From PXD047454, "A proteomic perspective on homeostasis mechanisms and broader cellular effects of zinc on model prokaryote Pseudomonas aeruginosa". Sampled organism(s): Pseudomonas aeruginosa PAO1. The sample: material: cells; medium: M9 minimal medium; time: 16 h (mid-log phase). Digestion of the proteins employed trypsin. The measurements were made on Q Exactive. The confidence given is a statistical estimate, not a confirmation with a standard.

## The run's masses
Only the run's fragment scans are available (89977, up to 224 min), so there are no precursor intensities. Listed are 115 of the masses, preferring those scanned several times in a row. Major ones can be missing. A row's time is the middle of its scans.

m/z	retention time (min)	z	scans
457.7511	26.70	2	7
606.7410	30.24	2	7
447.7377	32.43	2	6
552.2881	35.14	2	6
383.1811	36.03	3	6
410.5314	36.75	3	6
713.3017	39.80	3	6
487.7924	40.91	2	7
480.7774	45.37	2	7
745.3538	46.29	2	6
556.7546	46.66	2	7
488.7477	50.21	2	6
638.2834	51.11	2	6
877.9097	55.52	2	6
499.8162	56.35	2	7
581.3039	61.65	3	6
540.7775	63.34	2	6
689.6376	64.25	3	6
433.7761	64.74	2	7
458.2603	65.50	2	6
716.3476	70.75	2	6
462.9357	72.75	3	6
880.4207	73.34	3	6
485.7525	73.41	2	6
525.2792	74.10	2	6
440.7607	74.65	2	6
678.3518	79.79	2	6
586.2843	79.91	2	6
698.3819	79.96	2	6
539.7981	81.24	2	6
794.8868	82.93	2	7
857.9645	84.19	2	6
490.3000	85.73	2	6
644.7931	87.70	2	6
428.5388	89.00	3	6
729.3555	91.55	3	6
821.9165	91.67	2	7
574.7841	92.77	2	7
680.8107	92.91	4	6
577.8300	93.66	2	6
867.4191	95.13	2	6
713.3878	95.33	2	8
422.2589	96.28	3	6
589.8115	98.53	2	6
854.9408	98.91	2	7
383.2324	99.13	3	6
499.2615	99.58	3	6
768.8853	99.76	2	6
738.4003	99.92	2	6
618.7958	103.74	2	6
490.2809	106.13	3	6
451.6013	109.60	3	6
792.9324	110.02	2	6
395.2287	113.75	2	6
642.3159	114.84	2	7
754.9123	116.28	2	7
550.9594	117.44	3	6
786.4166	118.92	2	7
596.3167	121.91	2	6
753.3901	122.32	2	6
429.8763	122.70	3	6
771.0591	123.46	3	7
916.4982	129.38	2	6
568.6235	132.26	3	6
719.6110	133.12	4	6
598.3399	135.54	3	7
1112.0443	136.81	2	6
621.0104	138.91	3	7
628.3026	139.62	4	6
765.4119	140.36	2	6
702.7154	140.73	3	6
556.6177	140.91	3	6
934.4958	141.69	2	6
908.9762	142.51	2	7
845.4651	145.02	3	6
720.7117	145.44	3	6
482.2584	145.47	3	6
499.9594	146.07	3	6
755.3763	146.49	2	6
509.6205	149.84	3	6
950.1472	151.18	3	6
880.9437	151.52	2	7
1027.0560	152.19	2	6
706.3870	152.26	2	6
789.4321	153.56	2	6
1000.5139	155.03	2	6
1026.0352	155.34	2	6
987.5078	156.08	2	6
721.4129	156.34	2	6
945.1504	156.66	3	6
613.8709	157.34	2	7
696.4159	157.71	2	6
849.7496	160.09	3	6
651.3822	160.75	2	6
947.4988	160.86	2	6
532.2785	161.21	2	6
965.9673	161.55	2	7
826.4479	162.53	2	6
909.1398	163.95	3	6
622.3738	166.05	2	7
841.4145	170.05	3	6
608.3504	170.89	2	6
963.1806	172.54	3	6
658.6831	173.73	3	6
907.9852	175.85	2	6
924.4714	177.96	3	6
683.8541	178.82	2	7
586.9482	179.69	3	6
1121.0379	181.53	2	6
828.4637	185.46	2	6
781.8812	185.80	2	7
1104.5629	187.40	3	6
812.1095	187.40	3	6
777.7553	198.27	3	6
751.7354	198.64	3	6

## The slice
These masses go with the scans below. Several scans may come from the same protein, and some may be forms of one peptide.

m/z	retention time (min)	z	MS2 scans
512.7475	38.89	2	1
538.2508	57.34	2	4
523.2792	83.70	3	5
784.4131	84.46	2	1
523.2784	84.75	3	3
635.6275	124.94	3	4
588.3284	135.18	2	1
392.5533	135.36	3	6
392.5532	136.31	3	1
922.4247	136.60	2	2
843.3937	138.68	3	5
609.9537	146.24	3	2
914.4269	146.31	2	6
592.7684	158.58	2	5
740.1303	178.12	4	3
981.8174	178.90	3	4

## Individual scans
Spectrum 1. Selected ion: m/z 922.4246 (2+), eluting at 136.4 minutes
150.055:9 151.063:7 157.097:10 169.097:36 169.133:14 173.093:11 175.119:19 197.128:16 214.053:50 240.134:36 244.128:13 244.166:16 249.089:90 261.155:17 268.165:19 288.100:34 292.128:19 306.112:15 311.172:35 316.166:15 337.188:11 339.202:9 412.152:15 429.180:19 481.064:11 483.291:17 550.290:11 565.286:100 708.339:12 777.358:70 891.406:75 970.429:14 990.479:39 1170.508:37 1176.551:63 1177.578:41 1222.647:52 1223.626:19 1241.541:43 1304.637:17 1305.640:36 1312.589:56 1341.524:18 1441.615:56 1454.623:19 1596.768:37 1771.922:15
What each peak is: 175.12: y1; 249.09: b2; 311.17: internal-VNP; 412.15: b3; 565.29: y4; 708.34: y12-17^2; 777.36: y6; 891.41: y7; 990.48: y8; 1304.64: y11
Best candidate: TM(+15.99)YQQSVVNPDGFWR
Reliability: 0.99

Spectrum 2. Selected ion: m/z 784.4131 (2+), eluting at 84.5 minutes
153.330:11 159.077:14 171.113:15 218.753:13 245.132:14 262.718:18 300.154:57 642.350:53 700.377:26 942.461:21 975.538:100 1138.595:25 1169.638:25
What each peak is: 159.08: b2; 171.11: internal-AV; 300.15: internal-EAV; 642.35: y6; 975.54: y9; 1138.60: y10
Best candidate: SAASLYPVHPEAVAR
Reliability: 0.90

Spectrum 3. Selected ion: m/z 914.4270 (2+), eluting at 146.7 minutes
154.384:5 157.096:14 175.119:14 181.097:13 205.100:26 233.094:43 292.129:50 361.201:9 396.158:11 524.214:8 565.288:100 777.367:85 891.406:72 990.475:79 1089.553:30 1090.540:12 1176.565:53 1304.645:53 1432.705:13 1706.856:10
Relative to scan 1, this peptide measures about 16.00 Da lighter. The peaks in common include that scan's y1, y4, y6, y7, y8 and y11. Moved by the same mass: scan 1's b2 to 233.09, b3 to 396.16.
What each peak is: 175.12: y1; 205.10: a2; 233.09: b2; 292.13: internal-YQ; 361.20: y2; 396.16: b3; 524.21: b4; 565.29: y4; 777.37: y6; 891.41: y7; 990.48: y8; 1089.55: y9; 1176.57: y10; 1304.65: y11; 1432.71: y12
Best candidate: TMYQQSVVNPDGFWR
Reliability: 0.99

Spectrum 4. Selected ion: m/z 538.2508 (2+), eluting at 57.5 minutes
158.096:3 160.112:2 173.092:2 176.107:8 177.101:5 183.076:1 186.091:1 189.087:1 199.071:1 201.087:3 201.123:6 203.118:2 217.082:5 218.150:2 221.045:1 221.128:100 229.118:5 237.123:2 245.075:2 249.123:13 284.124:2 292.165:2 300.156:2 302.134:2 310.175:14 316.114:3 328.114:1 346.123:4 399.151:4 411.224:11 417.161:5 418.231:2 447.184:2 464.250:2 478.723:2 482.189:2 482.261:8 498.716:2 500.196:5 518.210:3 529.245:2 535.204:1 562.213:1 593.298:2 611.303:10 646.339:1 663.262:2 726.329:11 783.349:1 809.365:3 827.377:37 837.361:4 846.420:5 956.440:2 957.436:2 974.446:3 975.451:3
What each peak is: 173.09: internal-AT; 183.08: internal-EA-18; 189.09: internal-TD-28; 199.07: internal-TD-18; 201.09: internal-EA; 217.08: internal-TD; 221.13: a2; 245.08: internal-DE; 249.12: b2; 284.12: internal-EAT-18; 292.17: y2-18; 302.13: internal-EAT; 310.18: y2; 316.11: internal-DEA; 328.11: internal-TDE-18; 346.12: internal-TDE; 411.22: y3; 417.16: internal-TDEA; 447.18: b4-18; 464.25: y4-18; 478.72: y8-18^2; 482.26: y4; 529.25: precursor-18^2; 593.30: y5-18; 611.30: y5; 726.33: y6; 809.37: y7-18; 827.38: y7; 956.44: y8-18; 957.44: y8-18 M+1; 974.45: y8; 975.45: y8 M+1
Best candidate: TFTDEATYK
Reliability: 0.99
Probably mixed in: VEAEVEAEAK (2+), giving 218.15: y2; 229.12: b2; 300.16: b3; 418.23: y4; 646.34: y6; 846.42: y8

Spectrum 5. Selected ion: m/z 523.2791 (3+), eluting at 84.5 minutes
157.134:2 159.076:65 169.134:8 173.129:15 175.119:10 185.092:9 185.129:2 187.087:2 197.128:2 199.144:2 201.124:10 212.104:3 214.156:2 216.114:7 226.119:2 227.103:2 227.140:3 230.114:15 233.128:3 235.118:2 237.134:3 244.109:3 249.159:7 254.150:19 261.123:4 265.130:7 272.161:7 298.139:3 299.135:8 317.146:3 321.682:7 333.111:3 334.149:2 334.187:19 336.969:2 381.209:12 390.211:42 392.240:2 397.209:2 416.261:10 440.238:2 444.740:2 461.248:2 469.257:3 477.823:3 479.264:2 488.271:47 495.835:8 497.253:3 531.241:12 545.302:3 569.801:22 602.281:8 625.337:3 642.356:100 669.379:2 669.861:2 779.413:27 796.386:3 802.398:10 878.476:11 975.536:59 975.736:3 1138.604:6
The same neutral mass as scan 2, in a different charge state and at about the same time. The peaks in common include scan 2's b2, y6, y9 and y10.
What each peak is: 159.08: b2; 169.13: internal-PV-28; 173.13: internal-SL-28; 175.12: y1; 197.13: internal-PV; 201.12: internal-SL; 212.10: b3-18; 227.10: internal-PE; 230.11: b3; 233.13: internal-YP-28; 235.12: internal-HP; 237.13: internal-VH; 254.15: internal-ASL-18; 261.12: internal-YP; 272.16: internal-ASL; 298.14: internal-PEA; 299.14: b4-18; 317.15: b4; 321.68: y6^2; 334.19: internal-PVH; 381.21: y7-18^2; 390.21: y7^2; 397.21: internal-PEAV; 416.26: y4; 479.26: y9-18^2; 488.27: y9^2; 497.25: internal-YPVH; 545.30: y5; 569.80: y10^2; 642.36: y6; 669.86: y12^2; 779.41: y7; 878.48: y8; 975.54: y9; 1138.60: y10
Best candidate: SAASLYPVHPEAVAR
Reliability: 0.99

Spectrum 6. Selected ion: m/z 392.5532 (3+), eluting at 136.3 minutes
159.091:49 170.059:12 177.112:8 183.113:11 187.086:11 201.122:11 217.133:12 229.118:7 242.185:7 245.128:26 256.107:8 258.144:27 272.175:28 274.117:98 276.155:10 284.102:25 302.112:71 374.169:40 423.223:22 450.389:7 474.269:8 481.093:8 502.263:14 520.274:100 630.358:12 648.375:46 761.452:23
What each peak is: 159.09: immonium W; 201.12: a2; 217.13: internal-PF-28; 229.12: b2; 242.19: internal-IK; 245.13: internal-PF; 258.14: y2-18; 274.12: internal-DW-28; 276.16: y2; 302.11: internal-DW; 374.17: internal-PFE; 423.22: y3; 474.27: y7^2; 502.26: y4-18; 520.27: y4; 630.36: y5-18; 648.38: y5; 761.45: y6
Best candidate: IDWIKPFEK
Reliability: 0.99

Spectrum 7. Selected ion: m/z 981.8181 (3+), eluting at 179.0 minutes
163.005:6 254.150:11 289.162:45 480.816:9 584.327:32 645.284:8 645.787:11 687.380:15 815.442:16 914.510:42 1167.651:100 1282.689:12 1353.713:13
What each peak is: 254.15: internal-PGV; 289.16: y2; 584.33: y11^2; 687.38: y6; 815.44: y7; 914.51: y8; 1167.65: y11; 1282.69: y12; 1353.71: y13
Best candidate: IAC(+57.02)NELDSLGDTSTLADPGVVQGLIDNR
Reliability: 0.90

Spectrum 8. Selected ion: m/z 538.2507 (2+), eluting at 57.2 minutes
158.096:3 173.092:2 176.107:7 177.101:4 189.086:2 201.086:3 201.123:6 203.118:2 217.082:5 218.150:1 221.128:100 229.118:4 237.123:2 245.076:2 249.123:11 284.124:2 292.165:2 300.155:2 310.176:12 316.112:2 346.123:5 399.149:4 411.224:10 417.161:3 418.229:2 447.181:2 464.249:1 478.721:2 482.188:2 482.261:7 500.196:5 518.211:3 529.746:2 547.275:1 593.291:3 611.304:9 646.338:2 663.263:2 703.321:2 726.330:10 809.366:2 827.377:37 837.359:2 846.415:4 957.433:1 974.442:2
The same precursor as scan 4 and at about the same time. Recurring here: that scan's b2, y2, y3, y4, y5, y6, y7 and y8.
What each peak is: 173.09: internal-AT; 189.09: internal-TD-28; 201.09: internal-EA; 217.08: internal-TD; 221.13: a2; 245.08: internal-DE; 249.12: b2; 292.17: y2-18; 310.18: y2; 316.11: internal-DEA; 346.12: internal-TDE; 411.22: y3; 417.16: internal-TDEA; 464.25: y4-18; 478.72: y8-18^2; 482.26: y4; 593.29: y5-18; 611.30: y5; 726.33: y6; 809.37: y7-18; 827.38: y7; 974.44: y8
Best candidate: TFTDEATYK
Reliability: 0.99
Probably mixed in: VEAEVEAEAK (2+), giving 218.15: y2; 229.12: b2; 300.16: b3; 418.23: y4; 547.28: y5; 646.34: y6; 846.42: y8

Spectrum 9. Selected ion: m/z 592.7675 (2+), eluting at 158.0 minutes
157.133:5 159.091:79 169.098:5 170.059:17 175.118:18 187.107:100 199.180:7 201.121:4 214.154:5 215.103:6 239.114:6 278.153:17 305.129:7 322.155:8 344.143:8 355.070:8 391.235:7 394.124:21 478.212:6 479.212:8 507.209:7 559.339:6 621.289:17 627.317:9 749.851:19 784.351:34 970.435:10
What each peak is: 159.09: immonium W; 187.11: a2; 215.10: b2; 278.15: y2; 344.14: internal-DDL; 391.24: y3; 394.12: internal-YDD; 507.21: internal-YDDL; 621.29: y5; 784.35: y6; 970.44: y7
Best candidate: DVWYDDLMK
Reliability: 0.99

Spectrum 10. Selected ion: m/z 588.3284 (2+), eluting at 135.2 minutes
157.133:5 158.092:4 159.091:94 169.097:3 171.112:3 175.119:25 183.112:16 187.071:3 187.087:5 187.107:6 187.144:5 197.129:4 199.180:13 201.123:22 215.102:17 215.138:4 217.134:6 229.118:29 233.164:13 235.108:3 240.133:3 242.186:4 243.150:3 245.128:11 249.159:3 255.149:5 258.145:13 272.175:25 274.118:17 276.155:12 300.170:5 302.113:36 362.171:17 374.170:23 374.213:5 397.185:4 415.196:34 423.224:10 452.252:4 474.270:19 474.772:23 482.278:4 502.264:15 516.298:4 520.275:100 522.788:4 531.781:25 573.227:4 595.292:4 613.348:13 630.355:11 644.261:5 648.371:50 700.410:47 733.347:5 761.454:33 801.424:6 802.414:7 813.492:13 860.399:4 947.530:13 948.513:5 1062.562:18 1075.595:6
The same neutral mass as scan 6, at another charge. Recurring here: that scan's b2, y2, y3, y4, y5, y6 and y7^2.
What each peak is: 159.09: immonium W; 201.12: a2; 217.13: internal-PF-28; 229.12: b2; 242.19: internal-IK; 245.13: internal-PF; 258.15: y2-18; 272.18: internal-WI-28; 274.12: internal-DW-28; 276.16: y2; 300.17: internal-WI; 302.11: internal-DW; 374.17: internal-PFE; 397.19: b3-18; 415.20: b3; 423.22: y3; 474.27: y7^2; 502.26: y4-18; 520.28: y4; 531.78: y8^2; 630.36: y5-18; 648.37: y5; 761.45: y6; 947.53: y7; 1062.56: y8
Best candidate: IDWIKPFEK
Reliability: 0.99

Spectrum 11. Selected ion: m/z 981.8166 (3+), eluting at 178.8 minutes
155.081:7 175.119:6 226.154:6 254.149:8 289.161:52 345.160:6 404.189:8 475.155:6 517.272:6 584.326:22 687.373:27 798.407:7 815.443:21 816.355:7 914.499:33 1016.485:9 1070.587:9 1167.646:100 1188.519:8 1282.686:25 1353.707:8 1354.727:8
Same precursor as scan 7 and at about the same time. Shared peaks include that scan's y2, y6, y7, y8, y11, y11^2, y12 and y13.
What each peak is: 155.08: internal-PG; 175.12: y1; 254.15: internal-PGV; 289.16: y2; 345.16: b3; 404.19: y3; 517.27: y4; 584.33: y11^2; 687.37: y6; 798.41: y7-17; 815.44: y7; 816.36: b7; 914.50: y8; 1016.49: b9; 1070.59: y10; 1167.65: y11; 1188.52: b11; 1282.69: y12; 1353.71: y13
Best candidate: IAC(+57.02)NELDSLGDTSTLADPGVVQGLIDNR
Reliability: 0.99

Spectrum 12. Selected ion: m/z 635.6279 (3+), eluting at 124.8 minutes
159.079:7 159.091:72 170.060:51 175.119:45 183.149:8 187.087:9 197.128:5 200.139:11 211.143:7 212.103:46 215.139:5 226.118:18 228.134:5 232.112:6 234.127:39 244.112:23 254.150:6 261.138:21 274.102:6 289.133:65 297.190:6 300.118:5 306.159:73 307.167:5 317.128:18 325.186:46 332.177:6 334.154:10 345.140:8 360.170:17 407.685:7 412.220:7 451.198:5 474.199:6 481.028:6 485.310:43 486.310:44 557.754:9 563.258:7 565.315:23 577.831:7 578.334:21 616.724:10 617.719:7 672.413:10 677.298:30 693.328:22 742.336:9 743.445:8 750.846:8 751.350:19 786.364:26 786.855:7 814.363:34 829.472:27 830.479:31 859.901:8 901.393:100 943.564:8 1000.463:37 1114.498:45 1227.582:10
What each peak is: 159.09: immonium W; 175.12: y1; 197.13: internal-TL-18; 200.14: internal-LN-28; 215.14: internal-TL; 228.13: internal-LN; 274.10: internal-DGT; 306.16: a2; 334.15: b2; 345.14: internal-ADGT; 407.69: y6^2; 451.20: y7^2; 557.75: y9^2; 563.26: y4; 677.30: y5; 693.33: y12^2; 742.34: y13-17^2; 750.85: y13^2; 786.36: y14^2; 814.36: y6; 859.90: y15^2; 901.39: y7; 1000.46: y8; 1114.50: y9; 1227.58: y10
Best candidate: WFADGTLNVSHNC(+57.02)LDR
Reliability: 0.99

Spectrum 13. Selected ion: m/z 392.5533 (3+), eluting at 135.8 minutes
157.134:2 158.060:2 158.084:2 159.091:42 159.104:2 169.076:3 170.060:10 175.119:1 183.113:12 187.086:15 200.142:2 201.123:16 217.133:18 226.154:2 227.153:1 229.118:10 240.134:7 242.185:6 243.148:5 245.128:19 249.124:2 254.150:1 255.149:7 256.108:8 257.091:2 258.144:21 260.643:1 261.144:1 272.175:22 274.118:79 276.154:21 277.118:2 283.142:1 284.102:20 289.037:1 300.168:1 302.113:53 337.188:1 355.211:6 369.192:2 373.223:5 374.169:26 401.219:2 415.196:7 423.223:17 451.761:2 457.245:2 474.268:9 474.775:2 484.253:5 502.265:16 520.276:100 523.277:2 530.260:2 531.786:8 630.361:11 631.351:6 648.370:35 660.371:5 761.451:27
Same precursor as scan 6. The peaks in common include that scan's b2, y2, y3, y4, y5, y6 and y7^2.
What each peak is: 159.09: immonium W; 201.12: a2; 217.13: internal-PF-28; 226.15: internal-KP; 229.12: b2; 242.19: internal-IK; 245.13: internal-PF; 249.12: internal-FE-28; 258.14: y2-18; 260.64: y4^2; 272.18: internal-WI-28; 274.12: internal-DW-28; 276.15: y2; 277.12: internal-FE; 300.17: internal-WI; 302.11: internal-DW; 373.22: internal-KPF; 374.17: internal-PFE; 415.20: b3; 423.22: y3; 474.27: y7^2; 502.27: y4-18; 520.28: y4; 531.79: y8^2; 630.36: y5-18; 648.37: y5; 761.45: y6
Best candidate: IDWIKPFEK
Reliability: 0.99

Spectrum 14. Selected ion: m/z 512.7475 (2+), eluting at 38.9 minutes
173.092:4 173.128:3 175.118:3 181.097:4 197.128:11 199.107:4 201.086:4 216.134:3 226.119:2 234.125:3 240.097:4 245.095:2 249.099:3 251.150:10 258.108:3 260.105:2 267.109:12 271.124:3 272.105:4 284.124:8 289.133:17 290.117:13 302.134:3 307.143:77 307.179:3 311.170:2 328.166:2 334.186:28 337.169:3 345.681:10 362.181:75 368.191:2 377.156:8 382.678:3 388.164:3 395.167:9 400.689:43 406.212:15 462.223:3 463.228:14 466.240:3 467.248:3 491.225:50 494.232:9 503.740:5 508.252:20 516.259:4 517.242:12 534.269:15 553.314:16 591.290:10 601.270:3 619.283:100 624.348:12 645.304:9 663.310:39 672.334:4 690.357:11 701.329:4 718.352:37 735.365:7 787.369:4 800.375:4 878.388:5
What each peak is: 197.13: a2; 240.10: internal-EQ-18; 249.10: internal-HE-18; 251.15: internal-LH; 258.11: internal-EQ; 260.11: internal-VC(+57.02); 267.11: internal-HE; 289.13: y2-18; 290.12: y2-17; 307.14: y2; 334.19: a3; 362.18: b3; 377.16: internal-HEQ-18; 388.16: internal-QVC(+57.02); 395.17: internal-HEQ; 400.69: y6^2; 406.21: y3; 463.23: a4; 491.23: b4; 494.23: internal-HEQV; 503.74: precursor-18^2; 508.25: internal-LHEQ; 516.26: y4-18; 517.24: y4-17; 534.27: y4; 591.29: a5; 601.27: b5-18; 619.28: b5; 645.30: y5-18; 663.31: y5; 690.36: a6; 701.33: b6-17; 718.35: b6; 800.38: y6; 878.39: b7
Best candidate: (-17.03)-QLHEQVC(+57.02)K
Reliability: 0.99

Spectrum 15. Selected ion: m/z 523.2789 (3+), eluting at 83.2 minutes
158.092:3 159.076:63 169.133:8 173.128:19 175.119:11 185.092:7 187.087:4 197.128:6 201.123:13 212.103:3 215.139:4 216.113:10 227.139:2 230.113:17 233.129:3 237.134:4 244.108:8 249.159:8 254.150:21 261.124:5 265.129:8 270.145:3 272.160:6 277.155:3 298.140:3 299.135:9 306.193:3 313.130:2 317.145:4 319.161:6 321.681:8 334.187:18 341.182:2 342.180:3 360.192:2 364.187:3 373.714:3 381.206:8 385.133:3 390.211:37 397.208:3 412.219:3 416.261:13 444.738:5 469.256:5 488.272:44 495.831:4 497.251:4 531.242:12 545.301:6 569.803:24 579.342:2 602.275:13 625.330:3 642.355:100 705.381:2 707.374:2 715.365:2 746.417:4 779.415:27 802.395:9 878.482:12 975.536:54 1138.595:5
Same precursor as scan 5. Shared peaks include scan 5's y6^2, y7, y7^2, y8, y9, y9^2, y10 and y10^2.
What each peak is: 158.09: y1-17; 159.08: b2; 169.13: internal-PV-28; 173.13: internal-SL-28; 175.12: y1; 197.13: internal-PV; 201.12: internal-SL; 212.10: b3-18; 230.11: b3; 233.13: internal-YP-28; 237.13: internal-VH; 249.16: internal-LY-28; 254.15: internal-ASL-18; 261.12: internal-YP; 272.16: internal-ASL; 277.16: internal-LY; 298.14: internal-PEA; 299.14: b4-18; 317.15: b4; 321.68: y6^2; 334.19: internal-PVH; 360.19: internal-YPV; 364.19: internal-SLY; 381.21: y7-18^2; 390.21: y7^2; 397.21: internal-PEAV; 412.22: b5-18; 416.26: y4; 488.27: y9^2; 497.25: internal-YPVH; 545.30: y5; 569.80: y10^2; 625.33: y6-17; 642.36: y6; 705.38: y13^2; 779.42: y7; 878.48: y8; 975.54: y9; 1138.60: y10
Best candidate: SAASLYPVHPEAVAR
Reliability: 0.99

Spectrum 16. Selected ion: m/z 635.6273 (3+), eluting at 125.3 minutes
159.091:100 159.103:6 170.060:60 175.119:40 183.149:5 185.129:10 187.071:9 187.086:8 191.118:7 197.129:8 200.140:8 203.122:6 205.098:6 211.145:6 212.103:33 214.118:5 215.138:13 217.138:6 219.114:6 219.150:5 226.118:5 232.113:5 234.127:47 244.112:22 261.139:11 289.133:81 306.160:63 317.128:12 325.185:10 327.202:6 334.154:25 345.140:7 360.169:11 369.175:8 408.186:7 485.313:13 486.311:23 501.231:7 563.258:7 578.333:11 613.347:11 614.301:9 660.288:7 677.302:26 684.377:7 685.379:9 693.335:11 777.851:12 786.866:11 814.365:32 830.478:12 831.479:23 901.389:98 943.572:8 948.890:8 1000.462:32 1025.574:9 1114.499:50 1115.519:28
The same precursor as scan 12. Shared peaks include scan 12's y1, y4, y5, y6, y7, y8, y9 and y12^2.
What each peak is: 159.09: immonium W; 175.12: y1; 187.07: internal-AD; 191.12: internal-FA-28; 197.13: internal-TL-18; 214.12: internal-NV; 215.14: internal-TL; 219.11: internal-FA; 306.16: a2; 327.20: internal-LNV; 334.15: b2; 345.14: internal-ADGT; 563.26: y4; 614.30: y10^2; 660.29: b6-18; 677.30: y5; 693.34: y12^2; 777.85: y14-17^2; 814.37: y6; 901.39: y7; 1000.46: y8; 1114.50: y9
Best candidate: WFADGTLNVSHNC(+57.02)LDR
Reliability: 0.99

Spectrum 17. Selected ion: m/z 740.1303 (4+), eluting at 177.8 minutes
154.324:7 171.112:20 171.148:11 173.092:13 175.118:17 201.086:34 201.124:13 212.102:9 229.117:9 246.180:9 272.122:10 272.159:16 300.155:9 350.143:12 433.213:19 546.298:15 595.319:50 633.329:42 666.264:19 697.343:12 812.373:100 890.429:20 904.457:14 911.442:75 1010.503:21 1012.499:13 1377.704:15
What each peak is: 171.11: b2; 173.09: internal-TA; 201.09: internal-AE; 201.12: internal-EV-28; 229.12: internal-EV; 246.18: y2; 272.12: internal-AEA; 272.16: b3; 300.16: internal-AEV; 350.14: internal-PHD; 595.32: y5; 812.37: y7; 911.44: y8; 1010.50: y9
Best candidate: IGTAEVESALVLHDAVAEAAVVGC(+57.02)PHDVK
Reliability: 0.90

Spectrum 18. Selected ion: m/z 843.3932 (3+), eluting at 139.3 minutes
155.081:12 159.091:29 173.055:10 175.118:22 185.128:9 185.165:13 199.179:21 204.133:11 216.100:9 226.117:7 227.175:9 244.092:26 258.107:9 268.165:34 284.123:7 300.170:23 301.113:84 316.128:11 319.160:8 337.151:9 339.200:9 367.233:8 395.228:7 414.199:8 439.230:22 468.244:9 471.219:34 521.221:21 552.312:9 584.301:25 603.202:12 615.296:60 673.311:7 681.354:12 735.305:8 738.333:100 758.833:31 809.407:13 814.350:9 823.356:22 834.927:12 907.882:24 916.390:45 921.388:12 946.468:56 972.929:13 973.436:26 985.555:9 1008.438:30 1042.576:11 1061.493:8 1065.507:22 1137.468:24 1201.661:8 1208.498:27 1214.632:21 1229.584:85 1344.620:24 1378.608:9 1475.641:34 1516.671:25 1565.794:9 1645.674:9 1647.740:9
What each peak is: 159.09: immonium W; 173.06: b2; 175.12: y1; 185.13: internal-AI; 199.18: internal-II-28; 227.18: internal-II; 244.09: internal-DQ; 258.11: internal-QE; 284.12: internal-DPA; 300.17: internal-IW; 301.11: b3; 316.13: internal-WE; 414.20: internal-DQVA; 439.23: y3; 471.22: b5; 552.31: y4; 584.30: b6; 615.30: y10^2; 681.35: y5; 758.83: y13^2; 809.41: y6; 814.35: y14-18^2; 823.36: y14^2; 907.88: y15-17^2; 916.39: y15^2; 946.47: y7; 972.93: y16^2; 973.44: y16^2 M+1; 1061.49: y8; 1229.58: y10; 1344.62: y11; 1378.61: b13-18; 1516.67: y13
Best candidate: GDQVAIIWEGDDPADHQEITYR
Reliability: 0.99

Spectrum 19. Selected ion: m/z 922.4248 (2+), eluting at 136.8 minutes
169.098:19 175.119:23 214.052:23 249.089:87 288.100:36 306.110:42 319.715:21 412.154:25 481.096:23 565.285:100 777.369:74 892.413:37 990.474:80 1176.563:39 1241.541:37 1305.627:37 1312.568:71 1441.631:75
Same precursor as scan 1 and at about the same time. Shared peaks include that scan's b2, b3, y1, y4, y6 and y8.
What each peak is: 175.12: y1; 249.09: b2; 412.15: b3; 565.29: y4; 777.37: y6; 990.47: y8; 1176.56: y10
Best candidate: TM(+15.99)YQQSVVNPDGFWR
Reliability: 0.99

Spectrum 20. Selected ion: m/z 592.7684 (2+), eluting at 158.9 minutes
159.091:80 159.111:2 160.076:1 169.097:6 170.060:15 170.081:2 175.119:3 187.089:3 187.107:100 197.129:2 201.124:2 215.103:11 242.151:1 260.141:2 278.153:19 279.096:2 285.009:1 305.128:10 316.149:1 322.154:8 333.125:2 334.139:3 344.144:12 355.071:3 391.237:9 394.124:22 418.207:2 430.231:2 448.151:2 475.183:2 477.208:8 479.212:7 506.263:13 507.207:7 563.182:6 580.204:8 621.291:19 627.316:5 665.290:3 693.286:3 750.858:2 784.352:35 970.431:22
Same precursor as scan 9. Shared peaks include scan 9's b2, y2, y3, y5, y6 and y7.
What each peak is: 159.09: immonium W; 187.11: a2; 215.10: b2; 260.14: y2-18; 278.15: y2; 279.10: internal-YD; 344.14: internal-DDL; 391.24: y3; 394.12: internal-YDD; 475.18: internal-DDLM; 477.21: y7-17^2; 506.26: y4; 507.21: internal-YDDL; 580.20: internal-WYDD; 621.29: y5; 784.35: y6; 970.43: y7
Best candidate: DVWYDDLMK
Reliability: 0.99

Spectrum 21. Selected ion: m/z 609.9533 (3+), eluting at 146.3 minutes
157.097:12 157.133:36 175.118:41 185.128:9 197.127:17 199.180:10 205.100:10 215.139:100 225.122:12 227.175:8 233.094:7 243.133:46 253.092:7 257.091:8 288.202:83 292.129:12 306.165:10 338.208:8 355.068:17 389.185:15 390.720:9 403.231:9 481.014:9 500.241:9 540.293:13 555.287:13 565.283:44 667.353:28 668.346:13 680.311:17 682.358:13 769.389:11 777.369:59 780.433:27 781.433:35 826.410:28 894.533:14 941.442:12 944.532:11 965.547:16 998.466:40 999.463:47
Same neutral mass as scan 3, in a different charge state and at about the same time. Shared peaks include scan 3's b2, y1, y4 and y6.
What each peak is: 175.12: y1; 205.10: a2; 233.09: b2; 389.19: y6^2; 565.28: y4; 680.31: y5; 777.37: y6
Best candidate: TMYQQSVVNPDGFWR
Reliability: 0.90

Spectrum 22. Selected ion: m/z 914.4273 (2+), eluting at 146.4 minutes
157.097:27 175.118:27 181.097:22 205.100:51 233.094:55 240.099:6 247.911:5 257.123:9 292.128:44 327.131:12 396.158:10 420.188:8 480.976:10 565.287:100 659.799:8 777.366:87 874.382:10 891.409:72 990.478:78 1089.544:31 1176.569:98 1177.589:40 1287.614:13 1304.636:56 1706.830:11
The same precursor as scan 3 and at about the same time. Recurring here: that scan's y1, y4, y6, y7, y8, y9, y10 and y11.
What each peak is: 175.12: y1; 205.10: a2; 233.09: b2; 257.12: internal-QQ; 292.13: internal-YQ; 327.13: internal-NPD; 396.16: b3; 420.19: internal-YQQ; 565.29: y4; 777.37: y6; 874.38: y7-17; 891.41: y7; 990.48: y8; 1089.54: y9; 1176.57: y10; 1287.61: y11-17; 1304.64: y11
Best candidate: TMYQQSVVNPDGFWR
Reliability: 0.99

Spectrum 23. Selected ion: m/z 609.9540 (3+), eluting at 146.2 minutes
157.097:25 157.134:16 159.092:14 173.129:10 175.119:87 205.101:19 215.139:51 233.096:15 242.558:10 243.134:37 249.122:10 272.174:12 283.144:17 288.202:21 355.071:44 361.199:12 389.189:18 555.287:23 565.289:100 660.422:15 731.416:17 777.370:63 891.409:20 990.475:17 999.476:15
Same neutral mass as scan 22, at another charge and at about the same time. The peaks in common include scan 22's b2, y1, y4, y6, y7 and y8.
What each peak is: 159.09: immonium W; 175.12: y1; 205.10: a2; 233.10: b2; 283.14: y4^2; 361.20: y2; 389.19: y6^2; 565.29: y4; 777.37: y6; 891.41: y7; 990.48: y8
Best candidate: TMYQQSVVNPDGFWR
Reliability: 0.99

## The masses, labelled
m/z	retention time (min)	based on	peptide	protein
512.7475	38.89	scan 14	(-17.03)-QLHEQVC(+57.02)K	acsA1
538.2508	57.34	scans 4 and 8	TFTDEATYK	acsA1
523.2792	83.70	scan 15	SAASLYPVHPEAVAR	acsA1
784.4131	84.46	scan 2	SAASLYPVHPEAVAR	acsA1
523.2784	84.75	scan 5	SAASLYPVHPEAVAR	acsA1
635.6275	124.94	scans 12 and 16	WFADGTLNVSHNC(+57.02)LDR	acsA1
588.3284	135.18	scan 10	IDWIKPFEK	acsA1
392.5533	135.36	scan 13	IDWIKPFEK	acsA1
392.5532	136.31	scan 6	IDWIKPFEK	acsA1
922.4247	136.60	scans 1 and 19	TM(+15.99)YQQSVVNPDGFWR	acsA1
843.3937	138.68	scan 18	GDQVAIIWEGDDPADHQEITYR	acsA1
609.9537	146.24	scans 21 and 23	TMYQQSVVNPDGFWR	acsA1
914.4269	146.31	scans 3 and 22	TMYQQSVVNPDGFWR	acsA1
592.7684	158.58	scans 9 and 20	DVWYDDLMK	acsA1
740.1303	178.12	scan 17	IGTAEVESALVLHDAVAEAAVVGC(+57.02)PHDVK	a variant or close relative of acsA1
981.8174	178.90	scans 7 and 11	IAC(+57.02)NELDSLGDTSTLADPGVVQGLIDNR	a variant or close relative of acsA1

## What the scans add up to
- Scans 1, 2, 3, 4, 5, 6, 7, 8, 9, 10, 11, 12, 13, 14, 15, 16, 17, 18, 19, 20, 21, 22 and 23: 10 peptides of Acetyl-coenzyme A synthetase 1 (acsA1, Q9I558) or of its close relatives.